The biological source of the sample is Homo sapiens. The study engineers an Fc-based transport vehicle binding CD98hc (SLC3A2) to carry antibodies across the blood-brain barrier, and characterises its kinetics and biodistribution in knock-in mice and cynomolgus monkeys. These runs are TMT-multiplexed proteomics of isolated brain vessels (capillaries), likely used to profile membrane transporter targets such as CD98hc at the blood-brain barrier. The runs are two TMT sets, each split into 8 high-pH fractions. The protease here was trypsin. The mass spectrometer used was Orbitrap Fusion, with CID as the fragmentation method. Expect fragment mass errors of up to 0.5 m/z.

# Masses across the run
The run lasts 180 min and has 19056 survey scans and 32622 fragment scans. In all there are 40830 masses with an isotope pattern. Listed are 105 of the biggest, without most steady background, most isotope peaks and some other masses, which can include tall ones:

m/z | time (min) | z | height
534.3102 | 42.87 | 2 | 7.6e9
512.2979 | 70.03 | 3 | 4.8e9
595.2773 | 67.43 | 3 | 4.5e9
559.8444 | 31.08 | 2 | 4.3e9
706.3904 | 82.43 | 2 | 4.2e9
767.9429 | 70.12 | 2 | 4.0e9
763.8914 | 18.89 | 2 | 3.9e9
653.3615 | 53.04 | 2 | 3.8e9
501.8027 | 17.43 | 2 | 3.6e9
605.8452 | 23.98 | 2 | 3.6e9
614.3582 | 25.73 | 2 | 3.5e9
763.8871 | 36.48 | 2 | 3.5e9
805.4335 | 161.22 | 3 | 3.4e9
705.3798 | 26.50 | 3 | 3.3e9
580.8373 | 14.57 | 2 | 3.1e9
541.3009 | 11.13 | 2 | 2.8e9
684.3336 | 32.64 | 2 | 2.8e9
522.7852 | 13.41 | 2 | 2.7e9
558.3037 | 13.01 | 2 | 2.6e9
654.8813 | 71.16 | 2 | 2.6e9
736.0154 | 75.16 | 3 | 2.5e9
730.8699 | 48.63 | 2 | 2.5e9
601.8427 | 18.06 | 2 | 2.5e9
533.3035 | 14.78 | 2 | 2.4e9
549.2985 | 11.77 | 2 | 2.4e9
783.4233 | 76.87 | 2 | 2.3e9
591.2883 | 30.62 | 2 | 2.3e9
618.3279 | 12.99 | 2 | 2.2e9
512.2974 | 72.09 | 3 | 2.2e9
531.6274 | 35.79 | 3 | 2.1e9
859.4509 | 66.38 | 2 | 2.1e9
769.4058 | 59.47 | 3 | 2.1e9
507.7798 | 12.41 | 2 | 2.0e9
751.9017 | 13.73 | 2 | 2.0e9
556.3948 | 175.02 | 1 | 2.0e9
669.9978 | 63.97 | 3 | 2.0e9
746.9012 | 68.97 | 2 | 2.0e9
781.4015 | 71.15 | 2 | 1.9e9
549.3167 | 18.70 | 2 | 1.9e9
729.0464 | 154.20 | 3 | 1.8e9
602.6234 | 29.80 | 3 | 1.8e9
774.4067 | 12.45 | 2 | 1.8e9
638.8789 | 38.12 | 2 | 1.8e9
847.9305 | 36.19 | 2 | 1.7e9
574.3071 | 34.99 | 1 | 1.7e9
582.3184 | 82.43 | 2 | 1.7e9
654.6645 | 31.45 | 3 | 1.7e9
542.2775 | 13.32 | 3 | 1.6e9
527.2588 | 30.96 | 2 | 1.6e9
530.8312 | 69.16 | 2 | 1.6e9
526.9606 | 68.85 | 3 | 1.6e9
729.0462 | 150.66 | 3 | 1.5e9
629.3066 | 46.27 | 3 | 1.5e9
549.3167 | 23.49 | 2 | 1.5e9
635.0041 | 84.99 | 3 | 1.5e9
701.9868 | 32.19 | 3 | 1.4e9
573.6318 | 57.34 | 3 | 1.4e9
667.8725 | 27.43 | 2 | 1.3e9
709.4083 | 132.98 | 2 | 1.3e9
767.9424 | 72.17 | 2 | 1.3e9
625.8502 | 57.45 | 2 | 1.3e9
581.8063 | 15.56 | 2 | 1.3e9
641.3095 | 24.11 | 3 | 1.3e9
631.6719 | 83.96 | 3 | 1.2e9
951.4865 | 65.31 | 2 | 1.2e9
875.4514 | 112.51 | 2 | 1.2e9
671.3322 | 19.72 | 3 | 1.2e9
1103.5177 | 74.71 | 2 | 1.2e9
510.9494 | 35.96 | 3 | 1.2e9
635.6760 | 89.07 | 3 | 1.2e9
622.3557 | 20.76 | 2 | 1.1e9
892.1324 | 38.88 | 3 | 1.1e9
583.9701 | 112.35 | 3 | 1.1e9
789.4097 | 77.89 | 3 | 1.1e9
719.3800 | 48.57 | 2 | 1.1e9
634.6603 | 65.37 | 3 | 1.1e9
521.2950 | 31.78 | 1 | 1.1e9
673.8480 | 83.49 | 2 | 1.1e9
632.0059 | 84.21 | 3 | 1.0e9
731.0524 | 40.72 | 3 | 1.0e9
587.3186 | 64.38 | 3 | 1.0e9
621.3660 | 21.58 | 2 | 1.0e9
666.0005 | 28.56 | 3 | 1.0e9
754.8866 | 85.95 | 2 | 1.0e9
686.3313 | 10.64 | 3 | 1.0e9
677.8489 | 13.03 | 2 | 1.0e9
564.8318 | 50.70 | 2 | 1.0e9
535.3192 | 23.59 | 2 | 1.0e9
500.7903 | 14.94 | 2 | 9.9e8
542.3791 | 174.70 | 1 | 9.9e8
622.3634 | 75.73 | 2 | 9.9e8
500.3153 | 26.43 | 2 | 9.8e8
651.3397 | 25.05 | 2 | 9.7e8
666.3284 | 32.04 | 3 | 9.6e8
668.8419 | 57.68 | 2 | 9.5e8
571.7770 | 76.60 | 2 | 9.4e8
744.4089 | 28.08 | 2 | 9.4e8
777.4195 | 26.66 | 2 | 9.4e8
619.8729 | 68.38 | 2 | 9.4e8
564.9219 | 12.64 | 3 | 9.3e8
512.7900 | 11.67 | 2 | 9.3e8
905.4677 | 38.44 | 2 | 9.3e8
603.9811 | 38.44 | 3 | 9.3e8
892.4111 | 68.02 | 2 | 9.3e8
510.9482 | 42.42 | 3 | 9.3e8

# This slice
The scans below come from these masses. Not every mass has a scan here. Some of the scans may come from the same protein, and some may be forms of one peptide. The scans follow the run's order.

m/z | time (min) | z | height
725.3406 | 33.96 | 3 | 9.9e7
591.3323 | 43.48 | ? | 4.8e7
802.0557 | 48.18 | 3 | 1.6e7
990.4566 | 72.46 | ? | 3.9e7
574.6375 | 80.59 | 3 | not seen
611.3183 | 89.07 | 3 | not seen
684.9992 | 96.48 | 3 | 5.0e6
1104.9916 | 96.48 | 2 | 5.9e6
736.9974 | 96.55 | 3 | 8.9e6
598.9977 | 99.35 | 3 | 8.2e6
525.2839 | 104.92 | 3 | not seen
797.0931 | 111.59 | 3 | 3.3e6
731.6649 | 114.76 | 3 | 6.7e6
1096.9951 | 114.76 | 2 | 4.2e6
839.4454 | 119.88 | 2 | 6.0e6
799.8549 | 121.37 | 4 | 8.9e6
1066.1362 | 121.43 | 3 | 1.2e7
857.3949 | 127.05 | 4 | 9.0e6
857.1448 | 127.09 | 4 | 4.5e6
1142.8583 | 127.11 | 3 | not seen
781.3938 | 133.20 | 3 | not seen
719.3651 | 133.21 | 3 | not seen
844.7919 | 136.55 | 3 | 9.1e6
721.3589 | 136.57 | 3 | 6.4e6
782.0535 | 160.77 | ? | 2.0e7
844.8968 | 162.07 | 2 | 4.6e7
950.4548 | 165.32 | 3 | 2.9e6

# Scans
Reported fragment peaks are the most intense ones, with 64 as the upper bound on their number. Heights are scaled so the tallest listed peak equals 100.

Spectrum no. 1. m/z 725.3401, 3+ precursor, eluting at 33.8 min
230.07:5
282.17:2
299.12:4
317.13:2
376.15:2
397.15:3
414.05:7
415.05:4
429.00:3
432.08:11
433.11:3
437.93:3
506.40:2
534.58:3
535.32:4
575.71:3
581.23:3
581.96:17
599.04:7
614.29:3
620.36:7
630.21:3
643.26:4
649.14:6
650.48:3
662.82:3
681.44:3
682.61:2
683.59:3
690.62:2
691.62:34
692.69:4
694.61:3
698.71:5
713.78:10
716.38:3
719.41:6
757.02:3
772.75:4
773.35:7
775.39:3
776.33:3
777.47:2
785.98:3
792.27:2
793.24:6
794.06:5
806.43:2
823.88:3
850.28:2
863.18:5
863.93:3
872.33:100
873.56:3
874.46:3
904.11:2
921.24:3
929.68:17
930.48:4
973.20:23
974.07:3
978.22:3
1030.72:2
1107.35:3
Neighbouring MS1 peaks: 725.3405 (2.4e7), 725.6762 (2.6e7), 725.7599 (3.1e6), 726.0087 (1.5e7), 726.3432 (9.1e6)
Annotated peaks:
376.15	y1
662.82	y9^2
691.62	y10^2
872.33	y13^2
929.68	y14^2
973.20	y15^2
230.07	b2
317.13	b3
432.08	b4
630.21	b6
793.24	b7
850.28	b8
978.22	b9
414.05	b4-18
581.96	y13^3 or b11^2
433.11	b4 M+1
Suggested sequence: NDSDPTYGQQGHPNTWK(+229.16)
Conf.: very strong, 99%

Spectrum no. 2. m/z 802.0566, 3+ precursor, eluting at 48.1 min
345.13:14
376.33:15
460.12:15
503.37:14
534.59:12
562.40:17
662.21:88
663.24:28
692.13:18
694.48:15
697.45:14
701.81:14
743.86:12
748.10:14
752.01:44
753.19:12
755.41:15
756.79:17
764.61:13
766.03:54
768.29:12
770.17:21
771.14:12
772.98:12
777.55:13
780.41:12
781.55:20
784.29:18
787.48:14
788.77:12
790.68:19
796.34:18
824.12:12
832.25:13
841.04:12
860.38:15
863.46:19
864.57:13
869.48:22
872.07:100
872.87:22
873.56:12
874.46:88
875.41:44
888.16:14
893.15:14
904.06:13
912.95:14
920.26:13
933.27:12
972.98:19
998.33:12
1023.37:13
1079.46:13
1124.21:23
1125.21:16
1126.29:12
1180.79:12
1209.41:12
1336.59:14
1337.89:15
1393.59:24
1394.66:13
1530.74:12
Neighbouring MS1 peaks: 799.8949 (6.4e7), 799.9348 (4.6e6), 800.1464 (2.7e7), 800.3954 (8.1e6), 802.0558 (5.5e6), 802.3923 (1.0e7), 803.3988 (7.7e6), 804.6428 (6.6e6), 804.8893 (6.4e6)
Compared with scan 1, the neutral mass is about 230.15 Da heavier. The peaks in common include that scan's y1, y13^2 and y15^2. Moved by the same mass: scan 1's b2 to 460.12, b4 to 662.21, b6 to 860.38, b7 to 1023.37.
Annotated peaks:
376.33	y1
562.40	y2
777.55	y4
874.46	y5
772.98	y11^2
872.07	y13^2
972.98	y15^2
345.13	b1
460.12	b2
662.21	b4
860.38	b6
1023.37	b7
1336.59	b10
1393.59	b11
697.45	b11^2
1530.74	b12
766.03	b12^2
756.79	b12-18^2
912.95	b15-18^2
796.34	precursor-18^3
663.24	b4 M+1
875.41	y5 M+1
1394.66	b11 M+1
Suggested sequence: (+229.16)-N(+0.98)DSDPTYGQQGHPNTWK(+229.16)
Conf.: very strong, 98%

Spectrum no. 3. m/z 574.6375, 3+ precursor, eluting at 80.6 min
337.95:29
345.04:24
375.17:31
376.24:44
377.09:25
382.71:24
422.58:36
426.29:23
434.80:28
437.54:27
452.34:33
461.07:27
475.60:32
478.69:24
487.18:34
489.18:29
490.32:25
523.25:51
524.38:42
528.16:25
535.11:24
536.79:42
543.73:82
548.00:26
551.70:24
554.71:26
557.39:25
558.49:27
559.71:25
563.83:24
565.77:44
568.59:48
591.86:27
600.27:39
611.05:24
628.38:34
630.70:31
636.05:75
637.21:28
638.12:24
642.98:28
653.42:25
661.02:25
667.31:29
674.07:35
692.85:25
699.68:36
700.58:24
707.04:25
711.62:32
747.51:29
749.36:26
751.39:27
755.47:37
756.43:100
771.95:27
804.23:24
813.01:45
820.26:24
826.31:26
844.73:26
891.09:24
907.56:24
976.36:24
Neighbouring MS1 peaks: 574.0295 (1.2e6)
Annotated peaks:
337.95	y2
452.34	y3
523.25	y4
749.36	y6
375.17	y6^2
475.60	y8^2
422.58	b6^2
487.18	b7^2
543.73	b8^2
600.27	b9^2
692.85	b11^2
636.05	y5 or b10^2
568.59	precursor-18^3
Suggested sequence: (+229.16)-VQDSNAEILANYR
Conf.: very strong, 99%

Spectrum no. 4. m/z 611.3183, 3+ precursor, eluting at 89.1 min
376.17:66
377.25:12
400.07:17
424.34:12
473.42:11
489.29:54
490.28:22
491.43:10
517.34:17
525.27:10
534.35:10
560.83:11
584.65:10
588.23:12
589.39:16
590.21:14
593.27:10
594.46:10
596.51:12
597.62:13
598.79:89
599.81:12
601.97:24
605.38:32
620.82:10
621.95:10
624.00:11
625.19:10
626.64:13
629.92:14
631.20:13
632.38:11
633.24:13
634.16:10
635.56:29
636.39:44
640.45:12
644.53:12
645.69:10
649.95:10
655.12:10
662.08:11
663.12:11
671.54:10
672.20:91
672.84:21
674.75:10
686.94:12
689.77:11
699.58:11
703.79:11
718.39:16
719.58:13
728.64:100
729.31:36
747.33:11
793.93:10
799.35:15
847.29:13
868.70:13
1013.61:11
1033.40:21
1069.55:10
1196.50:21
Annotated peaks:
376.17	y1
489.29	y2
636.39	y3
799.35	y4
589.39	b4
718.39	b5
847.29	b6
424.34	b6^2
1033.40	b8
517.34	b8^2
1196.50	b9
598.79	b9^2
672.20	b10^2
728.64	b11^2
605.38	precursor-18^3
377.25	y1 M+1
490.28	y2 M+1
Suggested sequence: (+229.16)-SNTGEEGEYFLK(+229.16)
Conf.: very strong, 99%

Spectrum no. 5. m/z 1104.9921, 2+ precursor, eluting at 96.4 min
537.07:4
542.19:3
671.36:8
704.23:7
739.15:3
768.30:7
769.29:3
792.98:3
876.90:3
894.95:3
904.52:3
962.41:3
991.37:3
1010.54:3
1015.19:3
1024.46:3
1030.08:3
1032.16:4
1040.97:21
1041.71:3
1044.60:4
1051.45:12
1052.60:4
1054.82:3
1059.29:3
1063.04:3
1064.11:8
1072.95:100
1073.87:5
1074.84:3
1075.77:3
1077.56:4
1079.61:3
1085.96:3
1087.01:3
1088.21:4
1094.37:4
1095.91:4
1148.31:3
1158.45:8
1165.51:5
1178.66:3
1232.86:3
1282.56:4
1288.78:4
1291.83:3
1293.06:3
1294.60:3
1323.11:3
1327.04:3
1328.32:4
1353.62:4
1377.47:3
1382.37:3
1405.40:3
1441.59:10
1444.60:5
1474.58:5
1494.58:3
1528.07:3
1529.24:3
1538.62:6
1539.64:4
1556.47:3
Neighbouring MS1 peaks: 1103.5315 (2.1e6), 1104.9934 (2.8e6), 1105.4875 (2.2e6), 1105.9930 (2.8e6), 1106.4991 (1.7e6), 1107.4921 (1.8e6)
Annotated peaks:
542.19	y4
671.36	y5
1051.45	y9
1165.51	y10
1294.60	y11
1441.59	y12
1158.45	b7
1052.60	y9 M+1
Suggested sequence: (+229.16)-M(+15.99)LYDM(+15.99)ENPPADEYFGR
Conf.: strong, 90%

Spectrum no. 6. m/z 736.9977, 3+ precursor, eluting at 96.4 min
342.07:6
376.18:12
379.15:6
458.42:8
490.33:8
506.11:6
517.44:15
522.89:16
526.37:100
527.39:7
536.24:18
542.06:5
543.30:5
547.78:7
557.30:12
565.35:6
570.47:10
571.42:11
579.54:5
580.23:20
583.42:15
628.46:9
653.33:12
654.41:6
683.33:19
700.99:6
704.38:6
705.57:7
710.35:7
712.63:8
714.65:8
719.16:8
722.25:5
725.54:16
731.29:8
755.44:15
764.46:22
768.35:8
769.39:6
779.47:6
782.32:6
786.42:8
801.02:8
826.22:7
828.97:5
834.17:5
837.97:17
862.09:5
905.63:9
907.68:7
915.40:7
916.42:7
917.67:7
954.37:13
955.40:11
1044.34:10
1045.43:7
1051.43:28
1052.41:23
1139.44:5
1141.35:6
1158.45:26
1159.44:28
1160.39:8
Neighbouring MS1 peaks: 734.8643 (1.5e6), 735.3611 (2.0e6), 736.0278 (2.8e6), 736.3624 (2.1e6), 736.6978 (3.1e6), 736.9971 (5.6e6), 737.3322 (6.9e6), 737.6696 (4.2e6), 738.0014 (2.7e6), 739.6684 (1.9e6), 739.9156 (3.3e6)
Annotated peaks:
379.15	y3
786.42	y6
954.37	y8
1051.43	y9
526.37	y9^2
583.42	y10^2
490.33	b2
653.33	b3
768.35	b4
915.40	b5
1044.34	b6
522.89	b6^2
1158.45	b7
628.46	b8^2
517.44	y9-18^2
731.29	precursor-18^3
654.41	b3 M+1
1045.43	b6 M+1
1052.41	y9 M+1
Suggested sequence: (+229.16)-M(+15.99)LYDM(+15.99)ENPPADEYFGR
Conf.: very strong, 99%

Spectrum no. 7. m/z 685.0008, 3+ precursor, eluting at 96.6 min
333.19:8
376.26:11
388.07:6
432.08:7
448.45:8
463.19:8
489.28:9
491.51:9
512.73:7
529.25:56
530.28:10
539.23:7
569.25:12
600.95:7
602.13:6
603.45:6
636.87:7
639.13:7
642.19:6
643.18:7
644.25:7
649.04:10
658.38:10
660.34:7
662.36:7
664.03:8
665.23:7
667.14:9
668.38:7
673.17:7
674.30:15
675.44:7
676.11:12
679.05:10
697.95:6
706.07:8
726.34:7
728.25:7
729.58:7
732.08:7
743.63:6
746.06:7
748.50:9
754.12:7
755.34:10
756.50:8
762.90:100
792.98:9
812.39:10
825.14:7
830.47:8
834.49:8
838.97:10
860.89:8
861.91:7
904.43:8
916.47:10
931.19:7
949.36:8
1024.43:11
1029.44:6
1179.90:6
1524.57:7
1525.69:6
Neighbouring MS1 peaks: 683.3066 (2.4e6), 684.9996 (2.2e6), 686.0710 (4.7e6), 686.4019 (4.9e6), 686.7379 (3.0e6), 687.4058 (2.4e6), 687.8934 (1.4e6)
Annotated peaks:
333.19	y3
529.25	y5
916.47	y8
1029.44	y9
662.36	b4
1024.43	b7
569.25	b8^2
649.04	b9^2
1524.57	b11
762.90	b11^2
860.89	b13^2
644.25	b4-18
679.05	precursor-18^3
530.28	y5 M+1
1525.69	b11 M+1
Suggested sequence: (+229.16)-DSDDYAQLC(+57.02)NIPVTGR
Conf.: very strong, 99%

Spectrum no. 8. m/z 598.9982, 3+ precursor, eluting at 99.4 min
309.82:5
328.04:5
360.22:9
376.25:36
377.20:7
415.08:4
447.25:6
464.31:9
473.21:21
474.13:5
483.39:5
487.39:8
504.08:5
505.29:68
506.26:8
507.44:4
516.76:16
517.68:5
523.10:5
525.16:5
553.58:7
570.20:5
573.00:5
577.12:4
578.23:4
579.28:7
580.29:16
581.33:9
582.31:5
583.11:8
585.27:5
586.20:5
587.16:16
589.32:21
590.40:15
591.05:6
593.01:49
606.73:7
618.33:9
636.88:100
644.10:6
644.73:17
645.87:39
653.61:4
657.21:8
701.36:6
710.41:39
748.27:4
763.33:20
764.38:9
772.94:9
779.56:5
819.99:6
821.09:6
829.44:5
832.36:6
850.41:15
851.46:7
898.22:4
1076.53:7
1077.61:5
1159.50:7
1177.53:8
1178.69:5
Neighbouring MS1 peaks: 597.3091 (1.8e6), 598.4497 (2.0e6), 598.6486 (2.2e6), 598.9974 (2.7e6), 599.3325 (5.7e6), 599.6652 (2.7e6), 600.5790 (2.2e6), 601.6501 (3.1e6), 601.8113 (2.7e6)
Annotated peaks:
376.25	y1
505.29	y2
618.33	y3
360.22	y4^2
473.21	y6^2
516.76	y7^2
763.33	b7
850.41	b8
1076.53	b10
1177.53	b11
589.32	b11^2
645.87	b12^2
710.41	b13^2
832.36	b8-18
1159.50	b11-18
580.29	b11-18^2
636.88	b12-18^2 or y10^2
593.01	precursor-18^3
377.20	y1 M+1
506.26	y2 M+1
764.38	b7 M+1
851.46	b8 M+1
1077.61	b10 M+1
1178.69	b11 M+1
Suggested sequence: (+42.01)-THLQAGLSPETIEK(+229.16)
Conf.: strong, 85%
Not ruled out: (+42.01)-THLQAGLSPETLEK(+229.16) [very weak, 10%]

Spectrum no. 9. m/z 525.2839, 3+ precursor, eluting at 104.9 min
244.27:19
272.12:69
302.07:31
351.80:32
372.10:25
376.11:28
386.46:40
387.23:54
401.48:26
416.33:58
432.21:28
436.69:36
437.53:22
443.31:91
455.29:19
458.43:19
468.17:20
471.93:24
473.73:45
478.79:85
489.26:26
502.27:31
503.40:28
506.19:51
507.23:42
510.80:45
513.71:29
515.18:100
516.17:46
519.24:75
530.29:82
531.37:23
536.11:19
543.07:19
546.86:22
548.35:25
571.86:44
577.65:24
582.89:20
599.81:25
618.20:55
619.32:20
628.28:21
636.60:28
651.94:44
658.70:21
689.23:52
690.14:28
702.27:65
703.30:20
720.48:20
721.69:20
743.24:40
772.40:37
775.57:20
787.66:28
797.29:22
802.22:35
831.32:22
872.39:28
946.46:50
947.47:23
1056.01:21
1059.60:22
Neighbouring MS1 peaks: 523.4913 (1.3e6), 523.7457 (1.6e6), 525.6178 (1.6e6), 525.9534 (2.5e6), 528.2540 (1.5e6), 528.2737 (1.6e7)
Annotated peaks:
272.12	y2
387.23	y3
515.18	y4
628.28	y5
743.24	y6
372.10	y6^2
872.39	y7
436.69	y7^2
506.19	b2
702.27	b4
831.32	b5
416.33	b5^2
946.46	b6
473.73	b6^2
1059.60	b7
530.29	b7^2
651.94	b9^2
519.24	precursor-18^3
516.17	y4 M+1
703.30	b4 M+1
947.47	b6 M+1
Suggested sequence: (+229.16)-YIPVEDLQDPR
Conf.: very strong, 99%

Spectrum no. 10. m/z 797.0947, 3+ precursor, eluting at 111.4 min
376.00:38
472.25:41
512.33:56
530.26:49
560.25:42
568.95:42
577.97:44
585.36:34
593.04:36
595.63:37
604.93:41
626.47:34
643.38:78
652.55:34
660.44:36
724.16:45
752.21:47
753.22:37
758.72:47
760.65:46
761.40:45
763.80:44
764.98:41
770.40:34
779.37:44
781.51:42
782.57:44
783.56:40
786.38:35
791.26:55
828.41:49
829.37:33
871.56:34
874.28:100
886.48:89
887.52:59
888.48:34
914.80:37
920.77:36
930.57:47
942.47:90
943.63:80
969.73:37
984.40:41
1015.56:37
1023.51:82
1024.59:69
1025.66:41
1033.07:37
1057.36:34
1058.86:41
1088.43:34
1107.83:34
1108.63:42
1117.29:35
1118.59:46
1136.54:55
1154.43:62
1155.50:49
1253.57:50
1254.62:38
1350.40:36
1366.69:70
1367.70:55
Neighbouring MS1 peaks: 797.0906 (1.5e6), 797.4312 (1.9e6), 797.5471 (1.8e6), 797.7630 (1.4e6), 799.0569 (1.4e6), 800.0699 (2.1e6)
Annotated peaks:
530.26	y4
643.38	y5
886.48	y7
1023.51	y8
1136.54	y9
568.95	y9^2
781.51	y13^2
472.25	b2
585.36	b3
828.41	b5
942.47	b6
1253.57	b9
1366.69	b10
930.57	b14^2
791.26	precursor-18^3
829.37	b5 M+1
887.52	y7 M+1
1254.62	b9 M+1
1367.70	b10 M+1
Suggested sequence: (+229.16)-LELNENPDVLHQDIQQVR
Conf.: very strong, 99%

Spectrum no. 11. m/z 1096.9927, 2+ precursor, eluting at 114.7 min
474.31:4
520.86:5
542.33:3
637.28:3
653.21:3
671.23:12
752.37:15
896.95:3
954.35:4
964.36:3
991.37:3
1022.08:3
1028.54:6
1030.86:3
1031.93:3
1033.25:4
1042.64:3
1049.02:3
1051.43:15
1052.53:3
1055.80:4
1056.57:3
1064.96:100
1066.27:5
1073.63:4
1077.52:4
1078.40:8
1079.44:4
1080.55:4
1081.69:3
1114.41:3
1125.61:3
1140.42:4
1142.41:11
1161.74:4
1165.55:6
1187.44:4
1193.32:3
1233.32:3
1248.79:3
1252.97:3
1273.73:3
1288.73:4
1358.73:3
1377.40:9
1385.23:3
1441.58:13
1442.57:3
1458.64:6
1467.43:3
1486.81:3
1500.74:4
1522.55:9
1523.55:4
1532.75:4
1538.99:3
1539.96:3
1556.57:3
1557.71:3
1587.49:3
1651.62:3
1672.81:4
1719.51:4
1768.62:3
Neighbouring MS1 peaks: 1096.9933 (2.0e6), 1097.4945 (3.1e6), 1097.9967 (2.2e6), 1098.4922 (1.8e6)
Compared with scan 5, this peptide measures about 16.00 Da lighter. Recurring here: that scan's y4, y5, y9, y10 and y12. Shifted by that mass: that scan's b7 to 1142.41.
Annotated peaks:
542.33	y4
671.23	y5
954.35	y8
1051.43	y9
1165.55	y10
1441.58	y12
1556.57	y13
474.31	b2
637.28	b3
752.37	b4
1028.54	b6
1142.41	b7
1522.55	b11
1651.62	b12
653.21	y5-18
1125.61	b7-17
1114.41	a7
1052.53	y9 M+1
1442.57	y12 M+1
1523.55	b11 M+1
1557.71	y13 M+1
Suggested sequence: (+229.16)-MLYDM(+15.99)ENPPADEYFGR
Conf.: very strong, 99%

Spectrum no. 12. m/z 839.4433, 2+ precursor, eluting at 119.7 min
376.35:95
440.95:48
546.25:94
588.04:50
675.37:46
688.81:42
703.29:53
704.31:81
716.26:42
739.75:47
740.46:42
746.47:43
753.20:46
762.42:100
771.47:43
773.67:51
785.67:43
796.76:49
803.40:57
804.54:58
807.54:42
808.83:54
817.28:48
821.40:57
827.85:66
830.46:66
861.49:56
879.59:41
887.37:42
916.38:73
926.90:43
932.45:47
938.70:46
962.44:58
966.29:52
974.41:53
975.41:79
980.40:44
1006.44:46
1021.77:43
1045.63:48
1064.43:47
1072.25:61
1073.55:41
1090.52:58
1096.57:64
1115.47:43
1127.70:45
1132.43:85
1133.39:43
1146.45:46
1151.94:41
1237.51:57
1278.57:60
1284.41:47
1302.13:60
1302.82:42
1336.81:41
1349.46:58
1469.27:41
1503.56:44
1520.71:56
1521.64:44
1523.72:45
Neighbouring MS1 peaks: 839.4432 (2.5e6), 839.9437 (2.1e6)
Annotated peaks:
546.25	y3
675.37	y4
762.42	y5
861.49	y6
962.44	y7
1090.52	y8
1237.51	y9
1336.81	y10
588.04	b5
716.26	b6
817.28	b7
916.38	b8
1132.43	b10
830.46	precursor-18^2
1133.39	b10 M+1
Suggested sequence: DPEVFQTVSEGLK(+229.16)
Conf.: very strong, 99%

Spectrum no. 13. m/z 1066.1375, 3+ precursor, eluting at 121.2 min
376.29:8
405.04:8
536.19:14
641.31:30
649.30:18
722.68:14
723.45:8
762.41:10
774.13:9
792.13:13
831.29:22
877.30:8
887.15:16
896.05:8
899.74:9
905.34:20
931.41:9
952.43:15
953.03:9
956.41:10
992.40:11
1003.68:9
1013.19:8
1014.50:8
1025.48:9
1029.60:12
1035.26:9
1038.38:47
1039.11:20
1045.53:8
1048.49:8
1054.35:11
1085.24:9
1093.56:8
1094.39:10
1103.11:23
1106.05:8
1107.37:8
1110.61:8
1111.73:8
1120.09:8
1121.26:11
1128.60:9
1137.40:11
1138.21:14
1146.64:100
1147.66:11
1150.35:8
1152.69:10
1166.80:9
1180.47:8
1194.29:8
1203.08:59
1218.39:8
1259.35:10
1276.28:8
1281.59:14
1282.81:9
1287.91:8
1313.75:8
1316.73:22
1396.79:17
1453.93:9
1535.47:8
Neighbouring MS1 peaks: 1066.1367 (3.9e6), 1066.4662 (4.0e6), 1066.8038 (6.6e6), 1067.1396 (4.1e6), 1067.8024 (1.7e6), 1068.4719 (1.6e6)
Annotated peaks:
376.29	y1
536.19	y2
649.30	y3
762.41	y4
956.41	y6
1281.59	y9
641.31	y9^2
831.29	y12^2
952.43	y14^2
1038.38	y16^2
1103.11	y17^2
1146.64	y18^2
1203.08	y19^2
1287.91	y21^2
1316.73	y22^2
1396.79	y23^2
931.41	y23^3
1453.93	y24^2
405.04	b3
792.13	b7
905.34	b8
992.40	b9
1121.26	b10
1535.47	b14
1218.39	b22^2
1137.40	y18-18^2
774.13	b7-18
1150.35	a11
Suggested sequence: C(+57.02)EDC(+57.02)GGLLSEGDNQGC(+57.02)YPLDGHILC(+57.02)K(+229.16)
Conf.: very strong, 99%

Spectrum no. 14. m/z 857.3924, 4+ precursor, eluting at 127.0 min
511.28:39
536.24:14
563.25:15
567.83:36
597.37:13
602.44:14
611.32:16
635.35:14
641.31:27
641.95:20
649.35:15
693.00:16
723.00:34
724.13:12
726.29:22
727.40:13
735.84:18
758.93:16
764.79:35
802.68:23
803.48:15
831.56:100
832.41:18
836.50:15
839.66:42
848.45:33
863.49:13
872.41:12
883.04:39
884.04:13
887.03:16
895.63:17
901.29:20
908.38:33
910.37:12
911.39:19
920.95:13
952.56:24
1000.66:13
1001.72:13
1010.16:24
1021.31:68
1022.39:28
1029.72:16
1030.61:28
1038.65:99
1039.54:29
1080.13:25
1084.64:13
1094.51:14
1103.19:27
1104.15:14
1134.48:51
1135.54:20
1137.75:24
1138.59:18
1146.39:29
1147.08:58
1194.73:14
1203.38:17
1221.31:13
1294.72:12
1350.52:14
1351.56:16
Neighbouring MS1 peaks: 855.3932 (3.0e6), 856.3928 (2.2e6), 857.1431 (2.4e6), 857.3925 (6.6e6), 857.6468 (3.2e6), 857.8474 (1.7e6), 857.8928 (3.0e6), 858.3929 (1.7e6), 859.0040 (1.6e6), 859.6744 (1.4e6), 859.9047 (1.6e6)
Annotated peaks:
536.24	y2
649.35	y3
723.00	y10^2
831.56	y12^2
895.63	y13^2
952.56	y14^2
1010.16	y15^2
1038.65	y16^2
1103.19	y17^2
1146.39	y18^2
764.79	y18^3
908.38	b6
1021.31	b7
1134.48	b8
1350.52	b10
883.04	b14^2
911.39	b15^2
1203.38	y19^2 or b9-18
1022.39	b7 M+1
1135.54	b8 M+1
Suggested sequence: (+229.16)-C(+57.02)EDC(+57.02)GGLLSEGDNQGC(+57.02)YPLDGHILC(+57.02)K(+229.16) picked at isotope +1
Conf.: weak, 60%
Not ruled out: (+229.16)-C(+57.02)EDC(+57.02)GGLLSEGDN(+0.98)QGC(+57.02)YPLDGHILC(+57.02)K(+229.16) [very weak, 15%]; (+229.16)-C(+57.02)EDC(+57.02)GGLLSEGDNQ(+0.98)GC(+57.02)YPLDGHILC(+57.02)K(+229.16) [very weak, 10%]

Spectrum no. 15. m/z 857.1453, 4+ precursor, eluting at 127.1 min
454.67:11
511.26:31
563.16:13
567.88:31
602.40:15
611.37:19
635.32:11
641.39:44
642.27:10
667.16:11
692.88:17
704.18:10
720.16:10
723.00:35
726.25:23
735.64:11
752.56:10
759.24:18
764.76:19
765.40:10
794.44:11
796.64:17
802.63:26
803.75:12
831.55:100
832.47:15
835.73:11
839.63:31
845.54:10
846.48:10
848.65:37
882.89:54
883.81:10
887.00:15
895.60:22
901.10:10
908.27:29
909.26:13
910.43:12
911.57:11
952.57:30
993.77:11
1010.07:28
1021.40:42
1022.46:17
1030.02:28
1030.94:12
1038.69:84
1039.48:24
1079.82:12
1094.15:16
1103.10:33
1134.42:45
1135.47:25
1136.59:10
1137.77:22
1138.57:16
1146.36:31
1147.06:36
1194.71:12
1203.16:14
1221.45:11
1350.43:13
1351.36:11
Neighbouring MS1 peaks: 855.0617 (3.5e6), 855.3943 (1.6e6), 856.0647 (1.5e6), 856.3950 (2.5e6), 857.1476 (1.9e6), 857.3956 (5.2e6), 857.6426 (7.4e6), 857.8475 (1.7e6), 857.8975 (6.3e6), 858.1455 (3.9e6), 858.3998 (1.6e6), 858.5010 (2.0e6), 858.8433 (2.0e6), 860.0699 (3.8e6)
Compared with scan 13, the neutral mass is about 229.16 Da heavier. Recurring here: scan 13's y9^2, y12^2, y14^2, y16^2, y17^2, y18^2 and y19^2. Moved by the same mass: that scan's b7 to 1021.40, b8 to 1134.42, b9 to 1221.45, b10 to 1350.43.
Annotated peaks:
641.39	y9^2
723.00	y10^2
831.55	y12^2
895.60	y13^2
952.57	y14^2
1010.07	y15^2
1038.69	y16^2
692.88	y16^3
1103.10	y17^2
1146.36	y18^2
1203.16	y19^2
794.44	b4
908.27	b6
1021.40	b7
1134.42	b8
567.88	b8^2
1221.45	b9
1350.43	b10
882.89	b14^2
909.26	b6 M+1
1022.46	b7 M+1
1135.47	b8 M+1
1351.36	b10 M+1
Suggested sequence: (+229.16)-C(+57.02)EDC(+57.02)GGLLSEGDNQGC(+57.02)YPLDGHILC(+57.02)K(+229.16)
Conf.: very strong, 99%

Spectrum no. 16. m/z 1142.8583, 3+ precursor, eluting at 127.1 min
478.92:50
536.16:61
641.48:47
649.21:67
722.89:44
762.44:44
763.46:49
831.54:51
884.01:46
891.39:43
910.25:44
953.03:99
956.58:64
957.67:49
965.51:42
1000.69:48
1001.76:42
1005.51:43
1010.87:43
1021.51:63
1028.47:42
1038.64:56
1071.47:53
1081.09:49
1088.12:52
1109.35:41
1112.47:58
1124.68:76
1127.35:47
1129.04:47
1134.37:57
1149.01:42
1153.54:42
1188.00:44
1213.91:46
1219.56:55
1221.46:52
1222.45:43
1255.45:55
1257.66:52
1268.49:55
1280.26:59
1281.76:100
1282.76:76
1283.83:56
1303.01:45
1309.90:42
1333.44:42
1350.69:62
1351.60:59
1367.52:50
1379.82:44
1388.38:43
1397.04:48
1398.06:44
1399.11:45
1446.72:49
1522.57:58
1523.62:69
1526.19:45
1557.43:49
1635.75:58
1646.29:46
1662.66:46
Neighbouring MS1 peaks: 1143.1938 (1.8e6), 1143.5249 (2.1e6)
Annotated peaks:
536.16	y2
649.21	y3
762.44	y4
956.58	y6
1071.47	y7
1281.76	y9
1038.64	y16^2
1397.04	y23^2
1134.37	b8
1221.46	b9
1522.57	b12
957.67	y6 M+1
1222.45	b9 M+1
1282.76	y9 M+1
1523.62	b12 M+1
Suggested sequence: (+229.16)-C(+57.02)EDC(+57.02)GGLLSEGDNQGC(+57.02)YPLDGHILC(+57.02)K(+229.16) picked at isotope +1
Conf.: weak, 50%
Not ruled out: (+229.16)-C(+57.02)EDC(+57.02)GGLLSEGDNQ(+0.98)GC(+57.02)YPLDGHILC(+57.02)K(+229.16) [very weak, 20%]; (+229.16)-C(+57.02)EDC(+57.02)GGLLSEGDN(+0.98)QGC(+57.02)YPLDGHILC(+57.02)K(+229.16) [very weak, 15%]

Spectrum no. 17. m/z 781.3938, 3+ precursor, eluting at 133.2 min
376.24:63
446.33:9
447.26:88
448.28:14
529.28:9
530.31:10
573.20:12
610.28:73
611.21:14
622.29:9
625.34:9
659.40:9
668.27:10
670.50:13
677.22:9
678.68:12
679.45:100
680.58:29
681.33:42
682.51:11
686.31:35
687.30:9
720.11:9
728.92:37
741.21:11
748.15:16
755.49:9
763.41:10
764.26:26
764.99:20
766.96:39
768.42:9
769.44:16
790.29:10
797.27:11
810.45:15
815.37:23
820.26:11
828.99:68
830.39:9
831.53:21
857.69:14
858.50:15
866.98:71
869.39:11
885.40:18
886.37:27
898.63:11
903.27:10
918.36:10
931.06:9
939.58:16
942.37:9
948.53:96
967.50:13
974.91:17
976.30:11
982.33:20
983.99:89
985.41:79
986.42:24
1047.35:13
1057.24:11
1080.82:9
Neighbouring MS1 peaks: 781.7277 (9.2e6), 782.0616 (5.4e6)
Annotated peaks:
376.24	y1
447.26	y2
610.28	y3
681.33	y4
810.45	y5
622.29	y9^2
679.45	y10^2
728.92	y11^2
764.26	y12^2
828.99	y13^2
885.40	y14^2
573.20	b5
686.31	b6
815.37	b7
886.37	b8
985.41	b9
766.96	b14^2
831.53	b15^2
866.98	b16^2
948.53	b17^2
983.99	b18^2
668.27	b6-18
869.39	b8-17
448.28	y2 M+1
611.21	y3 M+1
682.51	y4 M+1
687.30	b6 M+1
986.42	b9 M+1
Suggested sequence: TTEQLIEAVNNGDFEAYAK(+229.16)
Conf.: very strong, 99%

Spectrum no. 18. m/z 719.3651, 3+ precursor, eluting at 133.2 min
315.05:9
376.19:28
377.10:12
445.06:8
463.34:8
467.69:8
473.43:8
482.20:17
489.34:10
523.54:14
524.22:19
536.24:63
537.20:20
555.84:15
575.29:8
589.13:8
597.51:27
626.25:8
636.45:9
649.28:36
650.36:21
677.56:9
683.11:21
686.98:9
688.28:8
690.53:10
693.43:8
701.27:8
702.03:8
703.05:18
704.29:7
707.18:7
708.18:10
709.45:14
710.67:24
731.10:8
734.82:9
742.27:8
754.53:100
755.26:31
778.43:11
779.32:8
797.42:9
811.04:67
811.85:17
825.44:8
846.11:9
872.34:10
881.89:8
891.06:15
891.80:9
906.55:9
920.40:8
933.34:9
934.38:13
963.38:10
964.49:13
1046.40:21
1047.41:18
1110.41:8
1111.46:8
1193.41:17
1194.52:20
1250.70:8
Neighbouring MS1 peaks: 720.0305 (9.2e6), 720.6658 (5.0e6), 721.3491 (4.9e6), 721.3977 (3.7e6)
Annotated peaks:
376.19	y1
536.24	y2
649.28	y3
778.43	y4
963.38	y6
482.20	y6^2
1110.41	y7
555.84	y7^2
933.34	b6
1046.40	b7
1193.41	b8
597.51	b8^2
1250.70	b9
626.25	b9^2
754.53	b11^2
811.04	b12^2
891.06	b13^2
881.89	b13-18^2
906.55	y13^2 or y5
537.20	y2 M+1
Suggested sequence: (+229.16)-DADEC(+57.02)LLFGQEIC(+57.02)K(+229.16)
Conf.: very strong, 99%

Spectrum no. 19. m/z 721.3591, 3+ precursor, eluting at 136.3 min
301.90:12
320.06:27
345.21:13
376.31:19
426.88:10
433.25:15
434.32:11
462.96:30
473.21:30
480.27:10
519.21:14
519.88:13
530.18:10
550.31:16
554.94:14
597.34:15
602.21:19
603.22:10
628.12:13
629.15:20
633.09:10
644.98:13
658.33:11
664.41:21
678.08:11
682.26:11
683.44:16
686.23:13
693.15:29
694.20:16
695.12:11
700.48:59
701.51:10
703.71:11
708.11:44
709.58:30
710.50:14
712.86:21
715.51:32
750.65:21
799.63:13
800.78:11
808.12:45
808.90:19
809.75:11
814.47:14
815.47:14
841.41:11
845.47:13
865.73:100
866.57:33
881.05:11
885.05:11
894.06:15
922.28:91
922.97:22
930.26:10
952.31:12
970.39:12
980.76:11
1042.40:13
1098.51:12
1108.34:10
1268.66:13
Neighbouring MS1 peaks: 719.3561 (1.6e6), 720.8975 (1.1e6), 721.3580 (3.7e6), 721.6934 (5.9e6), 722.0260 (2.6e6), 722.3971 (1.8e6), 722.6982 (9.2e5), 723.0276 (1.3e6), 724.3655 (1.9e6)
Annotated peaks:
376.31	y1
462.96	y6^2
554.94	y8^2
693.15	y10^2
750.65	y11^2
808.12	y12^2
865.73	y13^2
922.28	y14^2
320.06	b3
433.25	b4
894.06	b16^2
530.18	b5-18
885.05	b16-18^2
301.90	y3^2 or b3-18
715.51	precursor-18^3
Suggested sequence: DGM(+15.99)LDDDEFALANHLIK(+229.16)
Conf.: very strong, 99%

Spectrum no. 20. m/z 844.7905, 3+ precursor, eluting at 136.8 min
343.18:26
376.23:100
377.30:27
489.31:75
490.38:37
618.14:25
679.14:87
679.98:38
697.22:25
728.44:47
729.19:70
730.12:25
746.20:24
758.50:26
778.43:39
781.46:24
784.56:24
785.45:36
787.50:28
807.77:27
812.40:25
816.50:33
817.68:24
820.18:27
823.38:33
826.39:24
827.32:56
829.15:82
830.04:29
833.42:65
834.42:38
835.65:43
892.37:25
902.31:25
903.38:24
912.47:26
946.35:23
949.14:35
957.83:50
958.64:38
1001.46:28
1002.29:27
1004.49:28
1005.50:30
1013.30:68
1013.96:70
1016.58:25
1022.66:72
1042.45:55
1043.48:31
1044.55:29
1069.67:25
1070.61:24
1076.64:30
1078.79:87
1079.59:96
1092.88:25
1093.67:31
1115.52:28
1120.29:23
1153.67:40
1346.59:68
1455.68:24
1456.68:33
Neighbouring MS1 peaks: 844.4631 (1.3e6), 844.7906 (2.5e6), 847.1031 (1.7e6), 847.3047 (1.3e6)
Annotated peaks:
376.23	y1
489.31	y2
834.42	y5
1076.64	y7
746.20	y11^2
1042.45	b7
679.14	b10^2
1456.68	b11
729.19	b11^2
785.45	b12^2
957.83	b15^2
1022.66	b16^2
946.35	y6-17
812.40	b5-17
949.14	b15-18^2
377.30	y1 M+1
1043.48	b7 M+1
Suggested sequence: (+229.16)-VENQENVSN(+0.98)LVIEDTELK(+229.16)
Conf.: very weak, 25%
Not ruled out: (+229.16)-VENQENVSNLVIEDTELK(+229.16) picked at isotope +1 [very weak, 25%]; (+229.16)-VENQEN(+0.98)VSNLVIEDTELK(+229.16) [very weak, 15%]; (+229.16)-VEN(+0.98)QENVSNLVIEDTELK(+229.16) [very weak, 10%]

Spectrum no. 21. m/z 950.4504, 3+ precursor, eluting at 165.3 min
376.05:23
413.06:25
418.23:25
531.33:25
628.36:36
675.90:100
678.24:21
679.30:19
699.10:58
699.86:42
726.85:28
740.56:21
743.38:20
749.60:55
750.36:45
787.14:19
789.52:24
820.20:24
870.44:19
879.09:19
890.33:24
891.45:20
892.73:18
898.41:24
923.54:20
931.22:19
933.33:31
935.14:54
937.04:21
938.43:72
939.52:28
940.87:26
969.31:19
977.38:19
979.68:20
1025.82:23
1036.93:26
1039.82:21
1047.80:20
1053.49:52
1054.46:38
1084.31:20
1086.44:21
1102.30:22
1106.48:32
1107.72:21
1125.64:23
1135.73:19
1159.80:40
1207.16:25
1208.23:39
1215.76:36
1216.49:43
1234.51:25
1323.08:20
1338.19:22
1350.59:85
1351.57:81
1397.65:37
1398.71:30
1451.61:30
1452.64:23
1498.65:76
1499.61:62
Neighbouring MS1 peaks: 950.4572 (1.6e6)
Annotated peaks:
418.23	y3
531.33	y4
678.24	y5
938.43	y7
1053.49	y8
1350.59	y11
675.90	y11^2
1451.61	y12
937.04	y15^2
628.36	b4
743.38	b5
977.38	b7
1106.48	b8
1086.44	b17^2
1159.80	b18^2
1216.49	b19^2
1338.19	b21^2
939.52	y7 M+1
1054.46	y8 M+1
1351.57	y11 M+1
1452.64	y12 M+1
Suggested sequence: (+229.16)-DALVDFSEQ(+0.98)YTPEADPYFIQDR
Conf.: weak, 45%

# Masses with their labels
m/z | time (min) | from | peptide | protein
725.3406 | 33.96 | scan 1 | NDSDPTYGQQGHPNTWK(+229.16) | LPP
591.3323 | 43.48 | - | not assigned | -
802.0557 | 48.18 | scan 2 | (+229.16)-N(+0.98)DSDPTYGQQGHPNTWK(+229.16) | LPP
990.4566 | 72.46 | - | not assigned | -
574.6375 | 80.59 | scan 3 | (+229.16)-VQDSNAEILANYR | UACA
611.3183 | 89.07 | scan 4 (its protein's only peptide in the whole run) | (+229.16)-SNTGEEGEYFLK(+229.16) | NOVA2 (rests on one peptide)
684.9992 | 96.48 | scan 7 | (+229.16)-DSDDYAQLC(+57.02)NIPVTGR | LTBP1
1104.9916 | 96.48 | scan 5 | (+229.16)-M(+15.99)LYDM(+15.99)ENPPADEYFGR | LPP
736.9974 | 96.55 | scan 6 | (+229.16)-M(+15.99)LYDM(+15.99)ENPPADEYFGR | LPP
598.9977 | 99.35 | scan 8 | (+42.01)-THLQAGLSPETIEK(+229.16) | CLVS1 (or a close relative)
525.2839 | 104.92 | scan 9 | (+229.16)-YIPVEDLQDPR | SETD1A
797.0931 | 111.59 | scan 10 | (+229.16)-LELNENPDVLHQDIQQVR | CLVS1
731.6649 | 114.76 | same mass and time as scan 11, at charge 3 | (+229.16)-MLYDM(+15.99)ENPPADEYFGR | LPP
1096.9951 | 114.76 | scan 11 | (+229.16)-MLYDM(+15.99)ENPPADEYFGR | LPP
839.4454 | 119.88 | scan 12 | DPEVFQTVSEGLK(+229.16) | EHD3
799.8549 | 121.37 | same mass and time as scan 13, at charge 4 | C(+57.02)EDC(+57.02)GGLLSEGDNQGC(+57.02)YPLDGHILC(+57.02)K(+229.16) | LPP
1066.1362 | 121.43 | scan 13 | C(+57.02)EDC(+57.02)GGLLSEGDNQGC(+57.02)YPLDGHILC(+57.02)K(+229.16) | LPP
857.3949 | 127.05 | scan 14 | (+229.16)-C(+57.02)EDC(+57.02)GGLLSEGDNQGC(+57.02)YPLDGHILC(+57.02)K(+229.16) picked at isotope +1 (uncertain) | LPP, if the peptide is right
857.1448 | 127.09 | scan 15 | (+229.16)-C(+57.02)EDC(+57.02)GGLLSEGDNQGC(+57.02)YPLDGHILC(+57.02)K(+229.16) | LPP
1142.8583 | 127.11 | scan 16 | (+229.16)-C(+57.02)EDC(+57.02)GGLLSEGDNQGC(+57.02)YPLDGHILC(+57.02)K(+229.16) picked at isotope +1 (modification uncertain) | LPP
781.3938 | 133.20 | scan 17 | TTEQLIEAVNNGDFEAYAK(+229.16) | CAMK2B
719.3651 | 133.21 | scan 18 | (+229.16)-DADEC(+57.02)LLFGQEIC(+57.02)K(+229.16) | LTBP1
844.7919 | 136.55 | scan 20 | (+229.16)-VENQENVSN(+0.98)LVIEDTELK(+229.16) (only a guess) | CAP1, if the peptide is right
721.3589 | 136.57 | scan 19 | DGM(+15.99)LDDDEFALANHLIK(+229.16) | EHD3
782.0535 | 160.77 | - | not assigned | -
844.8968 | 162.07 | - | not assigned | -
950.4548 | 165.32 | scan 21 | (+229.16)-DALVDFSEQ(+0.98)YTPEADPYFIQDR (only a guess) | LTBP1, if the peptide is right

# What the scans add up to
- Scans 1, 2, 5, 6, 11, 13, 15 and 16: 3 peptides of Lipoma-preferred partner (LPP, Q93052). These scans cover residues 311-327, 400-415 and 569-594 of its 612 residues. Scan 14 may belong here too.
- Scans 7 and 18: 2 peptides of Latent-transforming growth factor beta-binding protein 1 (LTBP1, Q14766). These scans cover residues 1424-1437 and 1569-1584 of its 1721 residues. Scan 21 may belong here too.
- Scans 8 and 10: 2 peptides of Clavesin-1 (CLVS1, Q8IUQ0). These scans cover residues 24-37 and 40-57 of its 354 residues. 1 of the peptides could also come from a close relative.
- Scans 12 and 19: 2 peptides of EH domain-containing protein 3 (EHD3, Q9NZN3). These scans cover residues 14-26 and 493-509 of its 535 residues.